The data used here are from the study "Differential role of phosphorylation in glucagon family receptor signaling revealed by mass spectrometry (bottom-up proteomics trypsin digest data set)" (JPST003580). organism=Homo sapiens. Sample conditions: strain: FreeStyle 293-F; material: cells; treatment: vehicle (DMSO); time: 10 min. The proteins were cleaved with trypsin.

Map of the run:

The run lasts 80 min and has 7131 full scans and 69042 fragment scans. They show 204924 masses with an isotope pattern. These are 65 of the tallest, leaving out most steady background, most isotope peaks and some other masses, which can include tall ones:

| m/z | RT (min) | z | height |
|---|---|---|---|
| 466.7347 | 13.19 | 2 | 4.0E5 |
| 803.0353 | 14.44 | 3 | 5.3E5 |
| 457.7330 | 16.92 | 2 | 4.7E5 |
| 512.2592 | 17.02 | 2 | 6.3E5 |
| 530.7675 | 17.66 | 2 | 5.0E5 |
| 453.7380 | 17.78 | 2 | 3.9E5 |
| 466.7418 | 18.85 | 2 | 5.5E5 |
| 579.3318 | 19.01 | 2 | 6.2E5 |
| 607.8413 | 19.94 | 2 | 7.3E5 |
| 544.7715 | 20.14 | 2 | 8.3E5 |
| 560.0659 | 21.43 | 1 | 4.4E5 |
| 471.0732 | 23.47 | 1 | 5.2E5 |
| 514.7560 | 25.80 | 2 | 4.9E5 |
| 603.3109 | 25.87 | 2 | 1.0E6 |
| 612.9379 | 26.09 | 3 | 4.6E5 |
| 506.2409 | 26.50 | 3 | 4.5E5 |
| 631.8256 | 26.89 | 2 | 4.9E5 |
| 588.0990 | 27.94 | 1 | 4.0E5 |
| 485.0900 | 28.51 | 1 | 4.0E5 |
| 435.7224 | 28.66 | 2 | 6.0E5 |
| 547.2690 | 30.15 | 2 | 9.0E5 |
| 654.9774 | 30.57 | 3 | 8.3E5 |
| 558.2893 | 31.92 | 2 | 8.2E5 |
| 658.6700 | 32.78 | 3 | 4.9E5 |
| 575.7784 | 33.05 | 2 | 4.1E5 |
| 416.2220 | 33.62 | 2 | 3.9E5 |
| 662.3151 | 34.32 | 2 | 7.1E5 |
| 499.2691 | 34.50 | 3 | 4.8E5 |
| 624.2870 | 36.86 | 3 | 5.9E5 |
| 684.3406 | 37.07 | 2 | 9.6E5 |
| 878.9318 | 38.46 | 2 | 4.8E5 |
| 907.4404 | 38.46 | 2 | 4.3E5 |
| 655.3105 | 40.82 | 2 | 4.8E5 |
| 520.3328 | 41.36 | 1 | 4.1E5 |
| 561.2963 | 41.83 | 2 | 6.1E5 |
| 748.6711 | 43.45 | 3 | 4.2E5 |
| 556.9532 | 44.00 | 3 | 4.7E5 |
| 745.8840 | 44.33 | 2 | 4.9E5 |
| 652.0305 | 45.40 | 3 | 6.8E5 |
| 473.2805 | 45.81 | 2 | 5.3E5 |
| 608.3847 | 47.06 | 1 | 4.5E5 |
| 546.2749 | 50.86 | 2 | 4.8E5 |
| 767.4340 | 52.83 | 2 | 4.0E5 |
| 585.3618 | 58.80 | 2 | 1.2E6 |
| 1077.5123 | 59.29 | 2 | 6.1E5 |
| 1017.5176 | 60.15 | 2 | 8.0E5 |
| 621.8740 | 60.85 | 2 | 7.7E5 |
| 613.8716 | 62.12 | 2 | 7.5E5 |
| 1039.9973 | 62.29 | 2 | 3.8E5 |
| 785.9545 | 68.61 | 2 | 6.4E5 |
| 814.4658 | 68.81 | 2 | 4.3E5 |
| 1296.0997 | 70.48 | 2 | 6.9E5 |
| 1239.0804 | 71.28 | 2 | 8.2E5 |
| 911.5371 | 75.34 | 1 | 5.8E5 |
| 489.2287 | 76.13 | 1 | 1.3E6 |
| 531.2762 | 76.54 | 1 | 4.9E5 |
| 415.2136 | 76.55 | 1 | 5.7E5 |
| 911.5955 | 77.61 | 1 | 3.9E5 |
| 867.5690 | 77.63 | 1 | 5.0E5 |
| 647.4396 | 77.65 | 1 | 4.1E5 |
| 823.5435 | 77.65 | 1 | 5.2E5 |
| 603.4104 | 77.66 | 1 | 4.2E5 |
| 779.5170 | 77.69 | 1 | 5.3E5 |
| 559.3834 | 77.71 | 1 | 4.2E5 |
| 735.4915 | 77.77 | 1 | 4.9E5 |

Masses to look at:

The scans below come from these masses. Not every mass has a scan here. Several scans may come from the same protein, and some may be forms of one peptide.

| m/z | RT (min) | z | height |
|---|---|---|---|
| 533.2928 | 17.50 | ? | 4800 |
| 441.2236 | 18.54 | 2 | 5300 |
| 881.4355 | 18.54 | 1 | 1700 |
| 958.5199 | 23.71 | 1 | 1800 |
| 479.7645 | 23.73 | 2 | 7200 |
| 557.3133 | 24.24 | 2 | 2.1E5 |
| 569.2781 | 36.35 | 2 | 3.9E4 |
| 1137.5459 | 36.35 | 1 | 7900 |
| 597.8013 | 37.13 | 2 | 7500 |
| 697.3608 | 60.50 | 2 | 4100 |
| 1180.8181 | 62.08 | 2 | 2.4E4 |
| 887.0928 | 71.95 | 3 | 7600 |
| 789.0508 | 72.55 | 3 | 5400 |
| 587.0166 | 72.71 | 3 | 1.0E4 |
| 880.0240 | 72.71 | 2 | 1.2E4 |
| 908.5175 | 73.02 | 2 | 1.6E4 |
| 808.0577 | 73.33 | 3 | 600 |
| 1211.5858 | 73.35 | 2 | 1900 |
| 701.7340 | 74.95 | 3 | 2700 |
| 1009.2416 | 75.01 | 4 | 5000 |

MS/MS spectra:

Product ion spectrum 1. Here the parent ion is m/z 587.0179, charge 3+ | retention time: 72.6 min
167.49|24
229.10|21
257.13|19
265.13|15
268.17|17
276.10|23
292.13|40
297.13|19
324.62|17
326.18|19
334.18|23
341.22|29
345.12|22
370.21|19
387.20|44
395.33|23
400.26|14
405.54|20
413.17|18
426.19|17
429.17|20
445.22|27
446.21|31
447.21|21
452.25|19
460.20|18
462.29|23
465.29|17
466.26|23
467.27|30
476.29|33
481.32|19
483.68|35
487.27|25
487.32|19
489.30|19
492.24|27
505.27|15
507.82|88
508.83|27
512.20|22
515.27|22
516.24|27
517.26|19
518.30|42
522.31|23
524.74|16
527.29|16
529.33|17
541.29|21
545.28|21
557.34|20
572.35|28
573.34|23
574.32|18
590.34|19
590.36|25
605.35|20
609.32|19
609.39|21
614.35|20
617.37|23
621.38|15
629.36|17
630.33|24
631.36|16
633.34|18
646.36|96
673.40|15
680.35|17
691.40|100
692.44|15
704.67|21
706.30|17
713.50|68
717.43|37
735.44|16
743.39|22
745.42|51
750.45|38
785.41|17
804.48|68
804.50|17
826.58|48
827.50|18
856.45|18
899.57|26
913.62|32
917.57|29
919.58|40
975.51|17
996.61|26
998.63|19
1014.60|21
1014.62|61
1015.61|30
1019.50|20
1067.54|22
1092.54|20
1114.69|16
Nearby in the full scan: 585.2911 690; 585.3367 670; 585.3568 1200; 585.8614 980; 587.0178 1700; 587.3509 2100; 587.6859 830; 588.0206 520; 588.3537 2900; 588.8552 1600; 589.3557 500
First choice: GALQYLVPILTQTLTK
Estimated confidence: secure
Alternative assignments: none
Source protein: Importin subunit beta-1 (KPNB1, Q14974)
Peak labels: 691.40 -> y6, 646.36 -> b6, 507.82 -> y9++, 804.48 -> y7, 1014.62 -> y9, 745.42 -> b7, 518.30 -> LQYL internal, 750.45 -> y13-H2O++, 717.43 -> a7, 917.57 -> y8, 516.24 -> b5-NH3, 996.61 -> y9-H2O, 899.57 -> y8-H2O, 590.36 -> y5, 462.29 -> y4, 515.27 -> b5-H2O, 370.21 -> b4, 673.40 -> y6-H2O

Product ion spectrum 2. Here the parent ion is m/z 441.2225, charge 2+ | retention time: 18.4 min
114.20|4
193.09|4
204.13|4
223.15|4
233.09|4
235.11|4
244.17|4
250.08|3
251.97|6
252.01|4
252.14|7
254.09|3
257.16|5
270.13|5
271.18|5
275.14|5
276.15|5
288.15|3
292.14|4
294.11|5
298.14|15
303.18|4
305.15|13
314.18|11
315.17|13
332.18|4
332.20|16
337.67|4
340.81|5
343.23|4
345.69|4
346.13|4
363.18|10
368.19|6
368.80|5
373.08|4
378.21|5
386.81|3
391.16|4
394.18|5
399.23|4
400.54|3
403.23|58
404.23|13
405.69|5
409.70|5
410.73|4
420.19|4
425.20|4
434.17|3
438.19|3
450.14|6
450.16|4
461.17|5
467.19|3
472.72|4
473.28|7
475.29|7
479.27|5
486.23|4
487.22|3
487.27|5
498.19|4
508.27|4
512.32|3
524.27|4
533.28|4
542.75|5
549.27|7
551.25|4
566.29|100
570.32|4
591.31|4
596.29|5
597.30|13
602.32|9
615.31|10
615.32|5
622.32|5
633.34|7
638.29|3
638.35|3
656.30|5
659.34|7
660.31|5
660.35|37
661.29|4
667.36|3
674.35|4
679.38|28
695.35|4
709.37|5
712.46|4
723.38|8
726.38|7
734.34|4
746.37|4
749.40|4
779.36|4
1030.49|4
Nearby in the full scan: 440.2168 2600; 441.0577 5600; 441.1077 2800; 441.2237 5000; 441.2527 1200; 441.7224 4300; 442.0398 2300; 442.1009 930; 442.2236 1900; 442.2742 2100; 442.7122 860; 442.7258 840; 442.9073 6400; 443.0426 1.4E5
First choice: DSLYAQGK
Estimated confidence: secure
Alternative assignments: none
Source protein: Large ribosomal subunit protein eL42 (RPL36A, P83881)
Peak labels: 566.29 -> y5, 403.23 -> y4, 679.38 -> y6, 332.20 -> y3, 298.14 -> b3-H2O, 315.17 -> y3-NH3, 314.18 -> y3-H2O, 549.27 -> y5-NH3, 275.14 -> y5-NH3++, 204.13 -> y2, 420.19 -> YAQG internal, 661.29 -> b6-NH3, 288.15 -> a3

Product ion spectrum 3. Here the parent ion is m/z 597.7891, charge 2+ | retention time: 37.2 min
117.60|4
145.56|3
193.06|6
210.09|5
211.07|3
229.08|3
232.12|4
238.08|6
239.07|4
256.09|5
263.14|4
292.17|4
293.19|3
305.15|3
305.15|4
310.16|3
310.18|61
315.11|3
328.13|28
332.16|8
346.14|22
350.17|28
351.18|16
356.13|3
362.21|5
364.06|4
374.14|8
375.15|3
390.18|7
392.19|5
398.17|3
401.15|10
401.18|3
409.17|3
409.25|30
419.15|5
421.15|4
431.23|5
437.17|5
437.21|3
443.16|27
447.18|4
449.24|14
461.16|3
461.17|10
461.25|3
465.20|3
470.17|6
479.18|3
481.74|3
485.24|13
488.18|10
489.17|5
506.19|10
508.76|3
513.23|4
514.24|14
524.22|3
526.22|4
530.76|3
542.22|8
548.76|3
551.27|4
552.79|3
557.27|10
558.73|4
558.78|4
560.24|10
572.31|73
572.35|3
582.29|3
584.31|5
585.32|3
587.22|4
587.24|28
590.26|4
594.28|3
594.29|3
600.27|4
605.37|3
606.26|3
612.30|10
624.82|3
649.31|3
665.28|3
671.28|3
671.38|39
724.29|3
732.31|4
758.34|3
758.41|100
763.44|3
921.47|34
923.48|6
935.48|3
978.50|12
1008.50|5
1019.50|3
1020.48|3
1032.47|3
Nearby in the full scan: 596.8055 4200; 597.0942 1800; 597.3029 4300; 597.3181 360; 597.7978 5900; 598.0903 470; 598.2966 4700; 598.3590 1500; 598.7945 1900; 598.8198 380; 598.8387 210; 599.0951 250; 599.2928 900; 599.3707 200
First choice: [Carbamidomethyl]-ESYSVYVYK
Estimated confidence: probable
Alternative assignments: none
Source protein: Histone H2B type 1-D (H2BC5, P58876) (or a close relative)
Peak labels: 758.41 -> y6, 572.31 -> y4, 310.18 -> y2, 671.38 -> y5, 921.47 -> y7, 409.25 -> y3, 350.17 -> YSV internal, 449.24 -> SVYV internal, 506.19 -> b4-H2O, 332.16 -> YSV-H2O internal, 419.15 -> b3-H2O, 256.09 -> b2-H2O, 437.17 -> b3, 1008.50 -> y8, 292.17 -> y2-H2O, 461.25 -> y7++, 409.17 -> a3

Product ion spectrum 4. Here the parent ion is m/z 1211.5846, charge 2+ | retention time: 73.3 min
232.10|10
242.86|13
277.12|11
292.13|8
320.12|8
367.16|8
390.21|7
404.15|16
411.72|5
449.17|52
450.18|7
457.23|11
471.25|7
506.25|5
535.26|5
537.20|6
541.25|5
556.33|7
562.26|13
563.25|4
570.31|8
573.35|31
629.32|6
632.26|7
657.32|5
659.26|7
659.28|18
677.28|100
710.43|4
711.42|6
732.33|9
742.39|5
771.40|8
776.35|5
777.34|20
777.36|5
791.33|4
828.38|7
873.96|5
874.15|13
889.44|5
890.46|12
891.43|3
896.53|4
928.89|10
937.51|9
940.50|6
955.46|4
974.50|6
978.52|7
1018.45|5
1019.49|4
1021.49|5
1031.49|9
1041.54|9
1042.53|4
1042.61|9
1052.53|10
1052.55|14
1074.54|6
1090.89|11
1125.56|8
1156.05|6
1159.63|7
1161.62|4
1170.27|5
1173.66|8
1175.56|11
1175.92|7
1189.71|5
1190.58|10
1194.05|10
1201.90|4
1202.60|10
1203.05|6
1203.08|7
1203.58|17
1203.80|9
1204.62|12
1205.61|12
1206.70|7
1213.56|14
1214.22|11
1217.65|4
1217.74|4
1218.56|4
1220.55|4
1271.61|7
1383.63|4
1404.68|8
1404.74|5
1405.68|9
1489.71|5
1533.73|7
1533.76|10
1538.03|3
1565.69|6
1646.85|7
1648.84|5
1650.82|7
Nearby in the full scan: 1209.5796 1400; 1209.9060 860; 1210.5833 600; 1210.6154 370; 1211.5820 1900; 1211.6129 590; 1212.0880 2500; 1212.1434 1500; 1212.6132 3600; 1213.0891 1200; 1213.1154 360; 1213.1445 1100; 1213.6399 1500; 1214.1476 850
First choice: [Carbamidomethyl]-DFELDVLEEAYTTEHWLVR
Estimated confidence: probable
Alternative assignments: none
Source protein: Dolichyl-diphosphooligosaccharide--protein glycosyltransferase subunit STT3A (STT3A, P46977)
Peak labels: 677.28 -> b5, 449.17 -> b3, 573.35 -> y4, 1203.58 -> precursor-NH3++ isotope, 562.26 -> b4, 1204.62 -> y9, 457.23 -> ELDV internal, 1202.60 -> precursor-H2O++, 1405.68 -> y11 isotope, 1041.54 -> y8, 320.12 -> b2, 1404.68 -> y11, 292.13 -> a2, 1125.56 -> y18++, 659.26 -> b5-H2O, 1533.73 -> y12, 1203.08 -> precursor-NH3++, 556.33 -> y4-NH3, 940.50 -> y7, 629.32 -> y10-H2O++, 1565.69 -> b13-H2O, 889.44 -> b7, 776.35 -> b6, 1018.45 -> b8, 1218.56 -> b10

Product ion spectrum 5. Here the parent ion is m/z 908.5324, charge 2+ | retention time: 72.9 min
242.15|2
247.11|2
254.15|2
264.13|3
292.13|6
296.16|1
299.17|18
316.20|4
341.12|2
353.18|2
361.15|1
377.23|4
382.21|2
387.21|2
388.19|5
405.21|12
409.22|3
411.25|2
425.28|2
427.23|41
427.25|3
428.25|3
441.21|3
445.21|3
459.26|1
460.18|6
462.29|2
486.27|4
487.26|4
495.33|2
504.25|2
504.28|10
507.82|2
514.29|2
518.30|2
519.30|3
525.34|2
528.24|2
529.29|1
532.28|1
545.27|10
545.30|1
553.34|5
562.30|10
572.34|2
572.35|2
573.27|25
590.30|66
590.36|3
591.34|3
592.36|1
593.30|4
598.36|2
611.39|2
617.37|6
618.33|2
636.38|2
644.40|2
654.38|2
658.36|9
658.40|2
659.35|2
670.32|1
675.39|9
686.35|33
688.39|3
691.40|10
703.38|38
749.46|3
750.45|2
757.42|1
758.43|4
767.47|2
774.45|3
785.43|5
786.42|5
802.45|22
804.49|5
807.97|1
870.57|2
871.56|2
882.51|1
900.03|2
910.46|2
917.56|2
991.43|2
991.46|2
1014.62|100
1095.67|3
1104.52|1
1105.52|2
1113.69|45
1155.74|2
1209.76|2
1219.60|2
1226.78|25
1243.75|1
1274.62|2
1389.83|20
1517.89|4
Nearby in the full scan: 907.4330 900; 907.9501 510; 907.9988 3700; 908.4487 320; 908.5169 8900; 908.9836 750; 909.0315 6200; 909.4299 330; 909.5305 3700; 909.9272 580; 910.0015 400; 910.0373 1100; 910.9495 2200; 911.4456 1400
Compared with scan 1, this peptide measures about 57.02 Da heavier. Shared peaks include scan 1's y4, y6, y7, y8, y9 and y9++. Shifted by that mass: scan 1's b4 to 427.23, b6 to 703.38, b7 to 802.45.
First choice: [Carbamidomethyl]-GALQYLVPILTQTLTK
Estimated confidence: favoured
Alternative assignments: none
Source protein: Importin subunit beta-1 (KPNB1, Q14974), if the peptide is right
Peak labels: 1014.62 -> y9, 590.30 -> b5, 1113.69 -> y10, 427.23 -> b4, 703.38 -> b6, 686.35 -> b6-NH3, 1226.78 -> y11, 573.27 -> b5-NH3, 802.45 -> b7, 1389.83 -> y12, 299.17 -> b3, 405.21 -> LQY internal, 691.40 -> y6, 504.28 -> QYLV internal, 562.30 -> a5, 675.39 -> a6, 292.13 -> QY internal, 804.49 -> y7, 553.34 -> PILTQ internal, 785.43 -> b7-NH3, 1517.89 -> y13, 264.13 -> QY-CO internal, 774.45 -> a7, 409.22 -> b4-H2O, 1095.67 -> y10-H2O, 917.56 -> y8, 462.29 -> y4, 242.15 -> LQ internal, 1209.76 -> y11-NH3, 425.28 -> PILT internal, 518.30 -> LQYL internal, 750.45 -> y13-H2O++, 507.82 -> y9++, 572.34 -> y5-H2O, 900.03 -> precursor-NH3++

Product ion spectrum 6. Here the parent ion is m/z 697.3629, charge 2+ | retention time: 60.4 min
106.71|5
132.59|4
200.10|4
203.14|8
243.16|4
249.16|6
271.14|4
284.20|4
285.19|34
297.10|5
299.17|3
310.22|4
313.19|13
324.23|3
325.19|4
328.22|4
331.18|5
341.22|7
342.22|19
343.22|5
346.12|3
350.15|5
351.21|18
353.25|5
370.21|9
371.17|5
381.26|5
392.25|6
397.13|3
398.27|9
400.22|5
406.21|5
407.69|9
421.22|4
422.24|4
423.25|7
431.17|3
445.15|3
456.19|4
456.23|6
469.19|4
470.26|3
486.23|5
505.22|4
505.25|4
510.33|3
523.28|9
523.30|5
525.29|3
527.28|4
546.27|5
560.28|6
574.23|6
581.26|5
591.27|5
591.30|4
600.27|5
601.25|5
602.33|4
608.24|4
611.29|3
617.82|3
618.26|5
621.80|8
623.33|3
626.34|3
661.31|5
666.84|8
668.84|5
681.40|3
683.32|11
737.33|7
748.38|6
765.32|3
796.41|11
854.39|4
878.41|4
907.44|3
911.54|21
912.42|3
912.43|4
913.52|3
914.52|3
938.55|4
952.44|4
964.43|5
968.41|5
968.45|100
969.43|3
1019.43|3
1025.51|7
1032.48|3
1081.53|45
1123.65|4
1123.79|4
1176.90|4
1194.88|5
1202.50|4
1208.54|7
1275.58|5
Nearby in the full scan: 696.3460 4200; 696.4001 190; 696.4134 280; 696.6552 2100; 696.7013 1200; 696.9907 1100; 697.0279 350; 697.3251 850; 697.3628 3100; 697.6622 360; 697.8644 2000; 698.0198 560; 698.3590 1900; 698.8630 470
First choice: AAGLIGDLC[Carbamidomethyl]TAFGK
Estimated confidence: secure
Alternative assignments: none
Source protein: Importin subunit beta-1 (KPNB1, Q14974)
Peak labels: 968.45 -> y9, 1081.53 -> y10, 285.19 -> a4, 351.21 -> y3, 313.19 -> b4, 796.41 -> y7, 683.32 -> y6, 523.28 -> y5, 1025.51 -> b11-H2O, 341.22 -> GLIG internal, 422.24 -> y4, 200.10 -> b3, 617.82 -> y12-NH3++

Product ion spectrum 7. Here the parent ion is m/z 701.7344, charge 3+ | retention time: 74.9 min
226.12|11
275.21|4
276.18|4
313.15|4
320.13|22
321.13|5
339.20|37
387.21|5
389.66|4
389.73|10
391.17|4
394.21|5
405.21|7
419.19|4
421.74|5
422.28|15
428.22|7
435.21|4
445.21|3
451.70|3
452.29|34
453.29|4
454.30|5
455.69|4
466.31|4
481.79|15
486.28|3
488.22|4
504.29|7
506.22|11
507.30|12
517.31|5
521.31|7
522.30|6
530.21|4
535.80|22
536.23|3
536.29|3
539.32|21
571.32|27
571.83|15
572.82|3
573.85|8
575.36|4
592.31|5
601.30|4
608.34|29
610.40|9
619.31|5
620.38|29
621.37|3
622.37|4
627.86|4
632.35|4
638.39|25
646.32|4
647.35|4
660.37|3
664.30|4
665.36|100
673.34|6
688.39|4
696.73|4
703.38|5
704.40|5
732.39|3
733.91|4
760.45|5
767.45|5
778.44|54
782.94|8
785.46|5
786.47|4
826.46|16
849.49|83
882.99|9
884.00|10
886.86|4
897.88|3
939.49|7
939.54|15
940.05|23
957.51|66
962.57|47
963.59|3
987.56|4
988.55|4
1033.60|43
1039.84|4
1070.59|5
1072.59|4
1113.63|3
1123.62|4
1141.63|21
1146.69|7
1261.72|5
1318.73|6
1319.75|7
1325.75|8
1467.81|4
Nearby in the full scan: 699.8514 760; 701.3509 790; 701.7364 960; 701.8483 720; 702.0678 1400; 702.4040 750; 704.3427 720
First choice: PQILSVFGDIALAIGGEFKK
Estimated confidence: secure
Alternative assignments: none
Source protein: Importin subunit beta-1 (KPNB1, Q14974)
Peak labels: 665.36 -> y6, 849.49 -> y8, 957.51 -> b9, 778.44 -> y7, 962.57 -> y9, 1033.60 -> y10, 339.20 -> b3, 452.29 -> b4, 620.38 -> b6-H2O, 608.34 -> y5, 638.39 -> b6, 940.05 -> y18++ isotope, 320.13 -> FGD internal, 1141.63 -> b11, 539.32 -> b5, 826.46 -> y16++, 939.54 -> y18++, 422.28 -> y3, 481.79 -> y9++, 226.12 -> b2, 389.73 -> y7++, 610.40 -> a6, 882.99 -> y17++, 782.94 -> y15++, 1325.75 -> b13, 573.85 -> y11++, 1146.69 -> y11, 1319.75 -> y13 isotope, 405.21 -> EFK internal, 521.31 -> b5-H2O, 939.49 -> b9-H2O, 522.30 -> b5-NH3, 1318.73 -> y13, 517.31 -> y10++, 387.21 -> EFK-H2O internal, 760.45 -> y7-H2O, 767.45 -> b7-H2O, 1261.72 -> y12, 785.46 -> b7, 1070.59 -> b10, 275.21 -> y2, 419.19 -> VFGD internal, 647.35 -> y6-H2O, 1123.62 -> b11-H2O, 1113.63 -> a11, 621.37 -> b6-NH3

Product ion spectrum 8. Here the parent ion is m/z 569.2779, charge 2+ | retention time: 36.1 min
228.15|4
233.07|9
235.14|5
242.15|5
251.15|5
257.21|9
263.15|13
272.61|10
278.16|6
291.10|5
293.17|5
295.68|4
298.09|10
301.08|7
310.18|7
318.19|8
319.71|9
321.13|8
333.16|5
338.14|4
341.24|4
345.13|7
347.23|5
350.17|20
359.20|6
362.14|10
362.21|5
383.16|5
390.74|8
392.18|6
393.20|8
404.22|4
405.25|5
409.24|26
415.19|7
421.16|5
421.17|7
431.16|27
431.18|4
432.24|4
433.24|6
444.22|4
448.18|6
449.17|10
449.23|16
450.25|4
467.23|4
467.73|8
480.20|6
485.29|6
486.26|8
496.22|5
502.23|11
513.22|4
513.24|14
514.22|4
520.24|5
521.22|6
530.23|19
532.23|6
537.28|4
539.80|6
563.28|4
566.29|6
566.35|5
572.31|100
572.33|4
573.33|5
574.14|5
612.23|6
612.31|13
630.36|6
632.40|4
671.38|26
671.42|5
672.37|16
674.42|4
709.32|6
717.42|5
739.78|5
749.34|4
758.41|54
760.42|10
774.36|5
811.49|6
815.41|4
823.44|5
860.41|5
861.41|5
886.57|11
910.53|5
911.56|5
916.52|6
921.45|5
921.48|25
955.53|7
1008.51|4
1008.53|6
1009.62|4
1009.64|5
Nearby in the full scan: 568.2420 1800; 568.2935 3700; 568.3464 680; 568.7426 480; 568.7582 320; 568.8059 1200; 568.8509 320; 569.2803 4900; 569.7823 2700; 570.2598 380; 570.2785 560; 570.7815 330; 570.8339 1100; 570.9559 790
Relative to scan 3, the neutral mass is about 57.02 Da lighter. Shared peaks include that scan's y2, y3, y4, y5, y6, y7 and y8.
First choice: ESYSVYVYK
Estimated confidence: secure
Alternative assignments: none
Source protein: Histone H2B type 1-D (H2BC5, P58876) (or a close relative)
Peak labels: 572.31 -> y4, 758.41 -> y6, 671.38 -> y5, 409.24 -> y3, 921.48 -> y7, 350.17 -> YSV internal, 513.24 -> YSVY internal, 449.17 -> b4-H2O, 362.14 -> b3-H2O, 310.18 -> y2, 362.21 -> VYV internal, 1008.51 -> y8

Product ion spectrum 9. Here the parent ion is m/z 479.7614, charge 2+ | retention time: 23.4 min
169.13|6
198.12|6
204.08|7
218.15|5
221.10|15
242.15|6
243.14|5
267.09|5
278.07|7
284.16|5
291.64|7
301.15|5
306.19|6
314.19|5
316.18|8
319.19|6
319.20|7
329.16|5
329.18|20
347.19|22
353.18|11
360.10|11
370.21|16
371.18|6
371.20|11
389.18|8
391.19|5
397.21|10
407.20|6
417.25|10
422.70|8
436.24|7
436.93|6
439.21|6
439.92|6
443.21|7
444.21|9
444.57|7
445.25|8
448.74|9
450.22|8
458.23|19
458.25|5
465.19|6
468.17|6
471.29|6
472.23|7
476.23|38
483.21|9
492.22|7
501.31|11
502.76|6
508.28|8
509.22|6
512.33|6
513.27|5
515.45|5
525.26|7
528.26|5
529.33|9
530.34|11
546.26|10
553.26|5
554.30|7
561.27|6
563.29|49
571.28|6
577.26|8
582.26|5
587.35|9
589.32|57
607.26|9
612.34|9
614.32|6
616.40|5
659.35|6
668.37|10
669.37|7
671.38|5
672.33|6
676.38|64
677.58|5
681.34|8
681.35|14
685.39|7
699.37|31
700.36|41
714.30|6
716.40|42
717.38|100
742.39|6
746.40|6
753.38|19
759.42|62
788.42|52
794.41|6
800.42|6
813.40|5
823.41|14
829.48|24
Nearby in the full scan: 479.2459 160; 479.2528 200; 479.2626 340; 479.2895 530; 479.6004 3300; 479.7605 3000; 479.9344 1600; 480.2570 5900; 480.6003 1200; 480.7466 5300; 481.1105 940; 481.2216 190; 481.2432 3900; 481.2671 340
First choice: IQQEIEAK
Estimated confidence: probable
Alternative assignments: none
Source protein: StAR-related lipid transfer protein 13 (STARD13, Q9Y3M8)
Peak labels: 717.38 -> y6, 589.32 -> y5, 700.36 -> y6-NH3, 699.37 -> y6-H2O, 347.19 -> y3, 329.18 -> y3-H2O, 370.21 -> b3, 353.18 -> b3-NH3, 612.34 -> b5, 443.21 -> EIEA internal, 242.15 -> b2, 794.41 -> b7-H2O, 218.15 -> y2

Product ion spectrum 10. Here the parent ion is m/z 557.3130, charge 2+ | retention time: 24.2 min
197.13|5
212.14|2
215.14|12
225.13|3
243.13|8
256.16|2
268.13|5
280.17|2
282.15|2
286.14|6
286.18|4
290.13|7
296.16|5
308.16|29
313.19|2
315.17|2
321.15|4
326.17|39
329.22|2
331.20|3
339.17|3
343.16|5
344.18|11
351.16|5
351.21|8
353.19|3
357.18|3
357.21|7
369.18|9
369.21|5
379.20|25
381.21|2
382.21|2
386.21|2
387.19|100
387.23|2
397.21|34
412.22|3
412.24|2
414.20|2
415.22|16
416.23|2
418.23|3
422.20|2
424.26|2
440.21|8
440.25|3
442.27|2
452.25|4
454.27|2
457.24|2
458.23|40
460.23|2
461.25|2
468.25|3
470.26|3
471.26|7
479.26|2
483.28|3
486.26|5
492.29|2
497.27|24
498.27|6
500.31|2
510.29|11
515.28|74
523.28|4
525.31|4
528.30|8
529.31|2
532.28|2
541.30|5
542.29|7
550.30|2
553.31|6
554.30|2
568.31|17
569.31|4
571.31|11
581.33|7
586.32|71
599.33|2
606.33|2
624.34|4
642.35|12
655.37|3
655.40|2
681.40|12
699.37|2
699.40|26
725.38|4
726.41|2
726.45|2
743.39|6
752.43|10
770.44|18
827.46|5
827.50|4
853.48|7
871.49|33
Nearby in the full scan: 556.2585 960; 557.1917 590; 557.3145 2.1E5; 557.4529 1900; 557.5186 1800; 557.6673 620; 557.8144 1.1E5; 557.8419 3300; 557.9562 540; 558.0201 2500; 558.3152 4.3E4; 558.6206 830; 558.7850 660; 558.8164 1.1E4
First choice: LEAVGTGIEPK
Estimated confidence: favoured
Alternative assignments: none
Source protein: Zinc finger protein 28 homolog (ZFP28, Q8NHY6), if the peptide is right
Peak labels: 871.49 -> y9, 215.14 -> a2, 571.31 -> b6, 243.13 -> b2, 853.48 -> y9-H2O, 296.16 -> b3-H2O, 525.31 -> y5-H2O, 286.18 -> a3, 452.25 -> b5-H2O, 225.13 -> b2-H2O, 470.26 -> b5, 442.27 -> a5

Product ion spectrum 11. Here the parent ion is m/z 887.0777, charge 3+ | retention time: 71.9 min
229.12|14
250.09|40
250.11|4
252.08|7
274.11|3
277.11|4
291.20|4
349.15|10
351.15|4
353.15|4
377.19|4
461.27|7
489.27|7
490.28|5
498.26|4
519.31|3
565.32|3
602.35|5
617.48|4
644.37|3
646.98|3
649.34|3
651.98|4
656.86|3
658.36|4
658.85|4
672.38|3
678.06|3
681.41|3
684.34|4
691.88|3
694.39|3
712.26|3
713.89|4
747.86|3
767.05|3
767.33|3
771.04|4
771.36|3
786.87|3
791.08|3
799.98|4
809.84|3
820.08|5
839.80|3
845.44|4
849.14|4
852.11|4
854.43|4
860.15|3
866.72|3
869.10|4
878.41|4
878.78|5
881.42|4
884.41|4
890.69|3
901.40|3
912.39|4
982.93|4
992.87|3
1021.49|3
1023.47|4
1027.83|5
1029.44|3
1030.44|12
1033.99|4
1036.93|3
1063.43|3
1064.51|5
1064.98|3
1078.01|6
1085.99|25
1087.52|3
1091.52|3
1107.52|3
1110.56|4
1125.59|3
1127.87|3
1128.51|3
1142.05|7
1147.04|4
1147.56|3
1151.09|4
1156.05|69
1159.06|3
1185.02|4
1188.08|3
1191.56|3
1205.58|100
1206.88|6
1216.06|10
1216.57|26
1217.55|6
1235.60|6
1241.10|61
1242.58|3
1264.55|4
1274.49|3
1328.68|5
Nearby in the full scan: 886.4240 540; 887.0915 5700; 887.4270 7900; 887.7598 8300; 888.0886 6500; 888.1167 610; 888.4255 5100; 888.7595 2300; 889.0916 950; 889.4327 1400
First choice: VEFILSFIDHIAGDEDHTDGVVAC[Carbamidomethyl]
Estimated confidence: probable
Alternative assignments: none
Source protein: Importin subunit beta-1 (KPNB1, Q14974)
Peak labels: 1205.58 -> b22++, 1156.05 -> b21++, 1241.10 -> b23++, 250.09 -> y2, 1216.57 -> y22++ isotope, 1085.99 -> y20++, 229.12 -> b2, 349.15 -> y3, 1216.06 -> y22++, 461.27 -> a4, 489.27 -> b4, 1078.01 -> b19++, 602.35 -> b5, 881.42 -> precursor-NH3+++, 912.39 -> y17++, 1147.04 -> b21-H2O++, 1029.44 -> y19++, 1274.49 -> y12

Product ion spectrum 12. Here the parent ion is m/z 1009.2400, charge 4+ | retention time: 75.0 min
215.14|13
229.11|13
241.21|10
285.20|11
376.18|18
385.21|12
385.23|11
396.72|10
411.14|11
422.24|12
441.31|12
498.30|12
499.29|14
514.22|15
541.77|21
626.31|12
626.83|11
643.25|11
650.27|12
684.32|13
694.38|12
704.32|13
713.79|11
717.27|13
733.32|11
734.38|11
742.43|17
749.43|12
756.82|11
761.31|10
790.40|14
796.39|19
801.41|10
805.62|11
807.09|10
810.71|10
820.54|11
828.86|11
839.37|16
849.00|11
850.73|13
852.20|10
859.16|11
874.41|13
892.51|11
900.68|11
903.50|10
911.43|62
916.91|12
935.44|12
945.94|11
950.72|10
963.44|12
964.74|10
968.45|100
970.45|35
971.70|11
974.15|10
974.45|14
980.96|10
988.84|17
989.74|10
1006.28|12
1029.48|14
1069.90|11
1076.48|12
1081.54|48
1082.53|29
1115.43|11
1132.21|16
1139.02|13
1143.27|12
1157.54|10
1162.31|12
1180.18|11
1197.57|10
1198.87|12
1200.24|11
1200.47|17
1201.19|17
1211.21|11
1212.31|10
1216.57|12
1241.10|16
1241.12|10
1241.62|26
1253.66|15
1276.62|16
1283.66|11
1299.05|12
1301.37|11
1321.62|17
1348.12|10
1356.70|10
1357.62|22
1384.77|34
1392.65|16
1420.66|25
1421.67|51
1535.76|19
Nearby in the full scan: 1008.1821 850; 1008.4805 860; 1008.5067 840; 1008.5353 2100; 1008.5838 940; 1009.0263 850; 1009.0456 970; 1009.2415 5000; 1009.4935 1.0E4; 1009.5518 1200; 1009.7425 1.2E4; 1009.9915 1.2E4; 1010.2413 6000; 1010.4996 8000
Against scan 6, this peptide measures about 2640.22 Da heavier. Recurring here: that scan's y4, y7, y9 and y10.
First choice: VEFILSFIDHIAGDEDHTDGVVAC[Carbamidomethyl]AAGLIGDLC[Carbamidomethyl]TAFGK
Estimated confidence: uncertain
Alternative assignments: none
Source protein: Importin subunit beta-1 (KPNB1, Q14974), if the peptide is right
Peak labels: 968.45 -> y9, 911.43 -> y8, 1081.54 -> y10, 1420.66 -> b27++, 796.39 -> y7, 376.18 -> b3, 1241.10 -> b23++, 422.24 -> y4

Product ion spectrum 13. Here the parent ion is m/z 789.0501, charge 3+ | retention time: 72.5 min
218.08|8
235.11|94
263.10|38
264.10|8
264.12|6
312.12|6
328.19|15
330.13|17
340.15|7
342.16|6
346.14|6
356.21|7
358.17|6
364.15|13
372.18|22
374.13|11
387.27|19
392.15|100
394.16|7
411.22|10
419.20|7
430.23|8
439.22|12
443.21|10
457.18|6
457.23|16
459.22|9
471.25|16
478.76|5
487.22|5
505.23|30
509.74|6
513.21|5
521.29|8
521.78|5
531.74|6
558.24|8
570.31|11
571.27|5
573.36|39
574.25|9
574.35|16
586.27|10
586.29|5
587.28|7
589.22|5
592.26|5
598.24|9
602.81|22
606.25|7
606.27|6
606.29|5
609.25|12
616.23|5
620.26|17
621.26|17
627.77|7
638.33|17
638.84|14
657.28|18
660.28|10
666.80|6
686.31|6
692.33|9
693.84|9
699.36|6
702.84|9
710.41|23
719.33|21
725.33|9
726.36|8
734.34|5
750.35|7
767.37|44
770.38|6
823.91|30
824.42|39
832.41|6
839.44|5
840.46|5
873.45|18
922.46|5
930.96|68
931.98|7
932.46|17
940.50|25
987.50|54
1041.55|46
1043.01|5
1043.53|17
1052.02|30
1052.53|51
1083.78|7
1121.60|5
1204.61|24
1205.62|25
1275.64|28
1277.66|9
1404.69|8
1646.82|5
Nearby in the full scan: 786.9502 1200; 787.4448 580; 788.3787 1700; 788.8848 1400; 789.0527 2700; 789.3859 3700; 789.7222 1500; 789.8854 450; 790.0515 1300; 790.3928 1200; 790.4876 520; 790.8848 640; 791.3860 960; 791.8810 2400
Compared with scan 4, this peptide measures about 57.03 Da lighter. Recurring here: scan 4's y4, y7, y8, y9 and y11. Moved by the same mass: that scan's b2 to 263.10, b3 to 392.15, b4 to 505.23, b5 to 620.26, b6 to 719.33.
First choice: DFELDVLEEAYTTEHWLVR
Estimated confidence: secure
Alternative assignments: none
Source protein: Dolichyl-diphosphooligosaccharide--protein glycosyltransferase subunit STT3A (STT3A, P46977)
Peak labels: 392.15 -> b3, 235.11 -> a2, 930.96 -> y15++, 987.50 -> y16++, 1052.53 -> y17++ isotope, 1041.55 -> y8, 767.37 -> y12++, 573.36 -> y4, 824.42 -> y13++ isotope, 263.10 -> b2, 1052.02 -> y17++, 823.91 -> y13++, 505.23 -> b4, 1275.64 -> y10, 940.50 -> y7, 1205.62 -> y9 isotope, 1204.61 -> y9, 710.41 -> y5, 602.81 -> y9++, 719.33 -> b6, 387.27 -> y3, 873.45 -> y14++, 620.26 -> b5, 638.33 -> y10++, 1043.53 -> y17-NH3++, 471.25 -> VLEE internal, 328.19 -> LDV internal, 364.15 -> a3, 374.13 -> b3-H2O, 443.21 -> LEEA internal, 411.22 -> y6-H2O++, 702.84 -> y11++, 693.84 -> y11-H2O++, 1404.69 -> y11, 832.41 -> b7, 1043.01 -> y17-H2O++, 839.44 -> y6, 1646.82 -> y13, 487.22 -> b4-H2O, 592.26 -> a5

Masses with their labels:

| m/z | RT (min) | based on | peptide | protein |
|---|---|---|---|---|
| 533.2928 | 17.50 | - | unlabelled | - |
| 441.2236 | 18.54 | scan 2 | DSLYAQGK | RPL36A |
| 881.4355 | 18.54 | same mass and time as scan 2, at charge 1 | DSLYAQGK | RPL36A |
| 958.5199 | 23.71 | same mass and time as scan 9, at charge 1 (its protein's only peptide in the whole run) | IQQEIEAK | STARD13 (rests on one peptide) |
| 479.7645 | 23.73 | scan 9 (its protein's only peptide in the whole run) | IQQEIEAK | STARD13 (rests on one peptide) |
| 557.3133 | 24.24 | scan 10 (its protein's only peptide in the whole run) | LEAVGTGIEPK (uncertain) | ZFP28, if the peptide is right (rests on one peptide) |
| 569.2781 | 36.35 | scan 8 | ESYSVYVYK | H2BC5 (or a close relative) |
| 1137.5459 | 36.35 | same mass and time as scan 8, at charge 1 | ESYSVYVYK | H2BC5 (or a close relative) |
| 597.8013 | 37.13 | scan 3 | [Carbamidomethyl]-ESYSVYVYK | H2BC5 (or a close relative) |
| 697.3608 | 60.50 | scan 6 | AAGLIGDLC[Carbamidomethyl]TAFGK | KPNB1 |
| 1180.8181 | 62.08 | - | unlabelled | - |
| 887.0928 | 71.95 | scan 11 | VEFILSFIDHIAGDEDHTDGVVAC[Carbamidomethyl] | KPNB1 |
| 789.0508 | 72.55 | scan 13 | DFELDVLEEAYTTEHWLVR | STT3A |
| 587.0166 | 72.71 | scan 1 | GALQYLVPILTQTLTK | KPNB1 |
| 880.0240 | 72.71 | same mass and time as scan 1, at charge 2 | GALQYLVPILTQTLTK | KPNB1 |
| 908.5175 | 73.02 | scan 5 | [Carbamidomethyl]-GALQYLVPILTQTLTK (uncertain) | KPNB1, if the peptide is right |
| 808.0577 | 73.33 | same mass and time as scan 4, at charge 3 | [Carbamidomethyl]-DFELDVLEEAYTTEHWLVR | STT3A |
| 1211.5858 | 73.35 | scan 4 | [Carbamidomethyl]-DFELDVLEEAYTTEHWLVR | STT3A |
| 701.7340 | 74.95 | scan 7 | PQILSVFGDIALAIGGEFKK | KPNB1 |
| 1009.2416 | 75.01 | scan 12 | VEFILSFIDHIAGDEDHTDGVVAC[Carbamidomethyl]AAGLIGDLC[Carbamidomethyl]TAFGK (uncertain) | KPNB1, if the peptide is right |

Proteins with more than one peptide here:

- Scans 1, 6, 7 and 11: 4 peptides of Importin subunit beta-1 (KPNB1, Q14974). These scans cover residues 317-332, 711-730 and 794-831 of its 876 residues. Scans 5 and 12 may belong here too.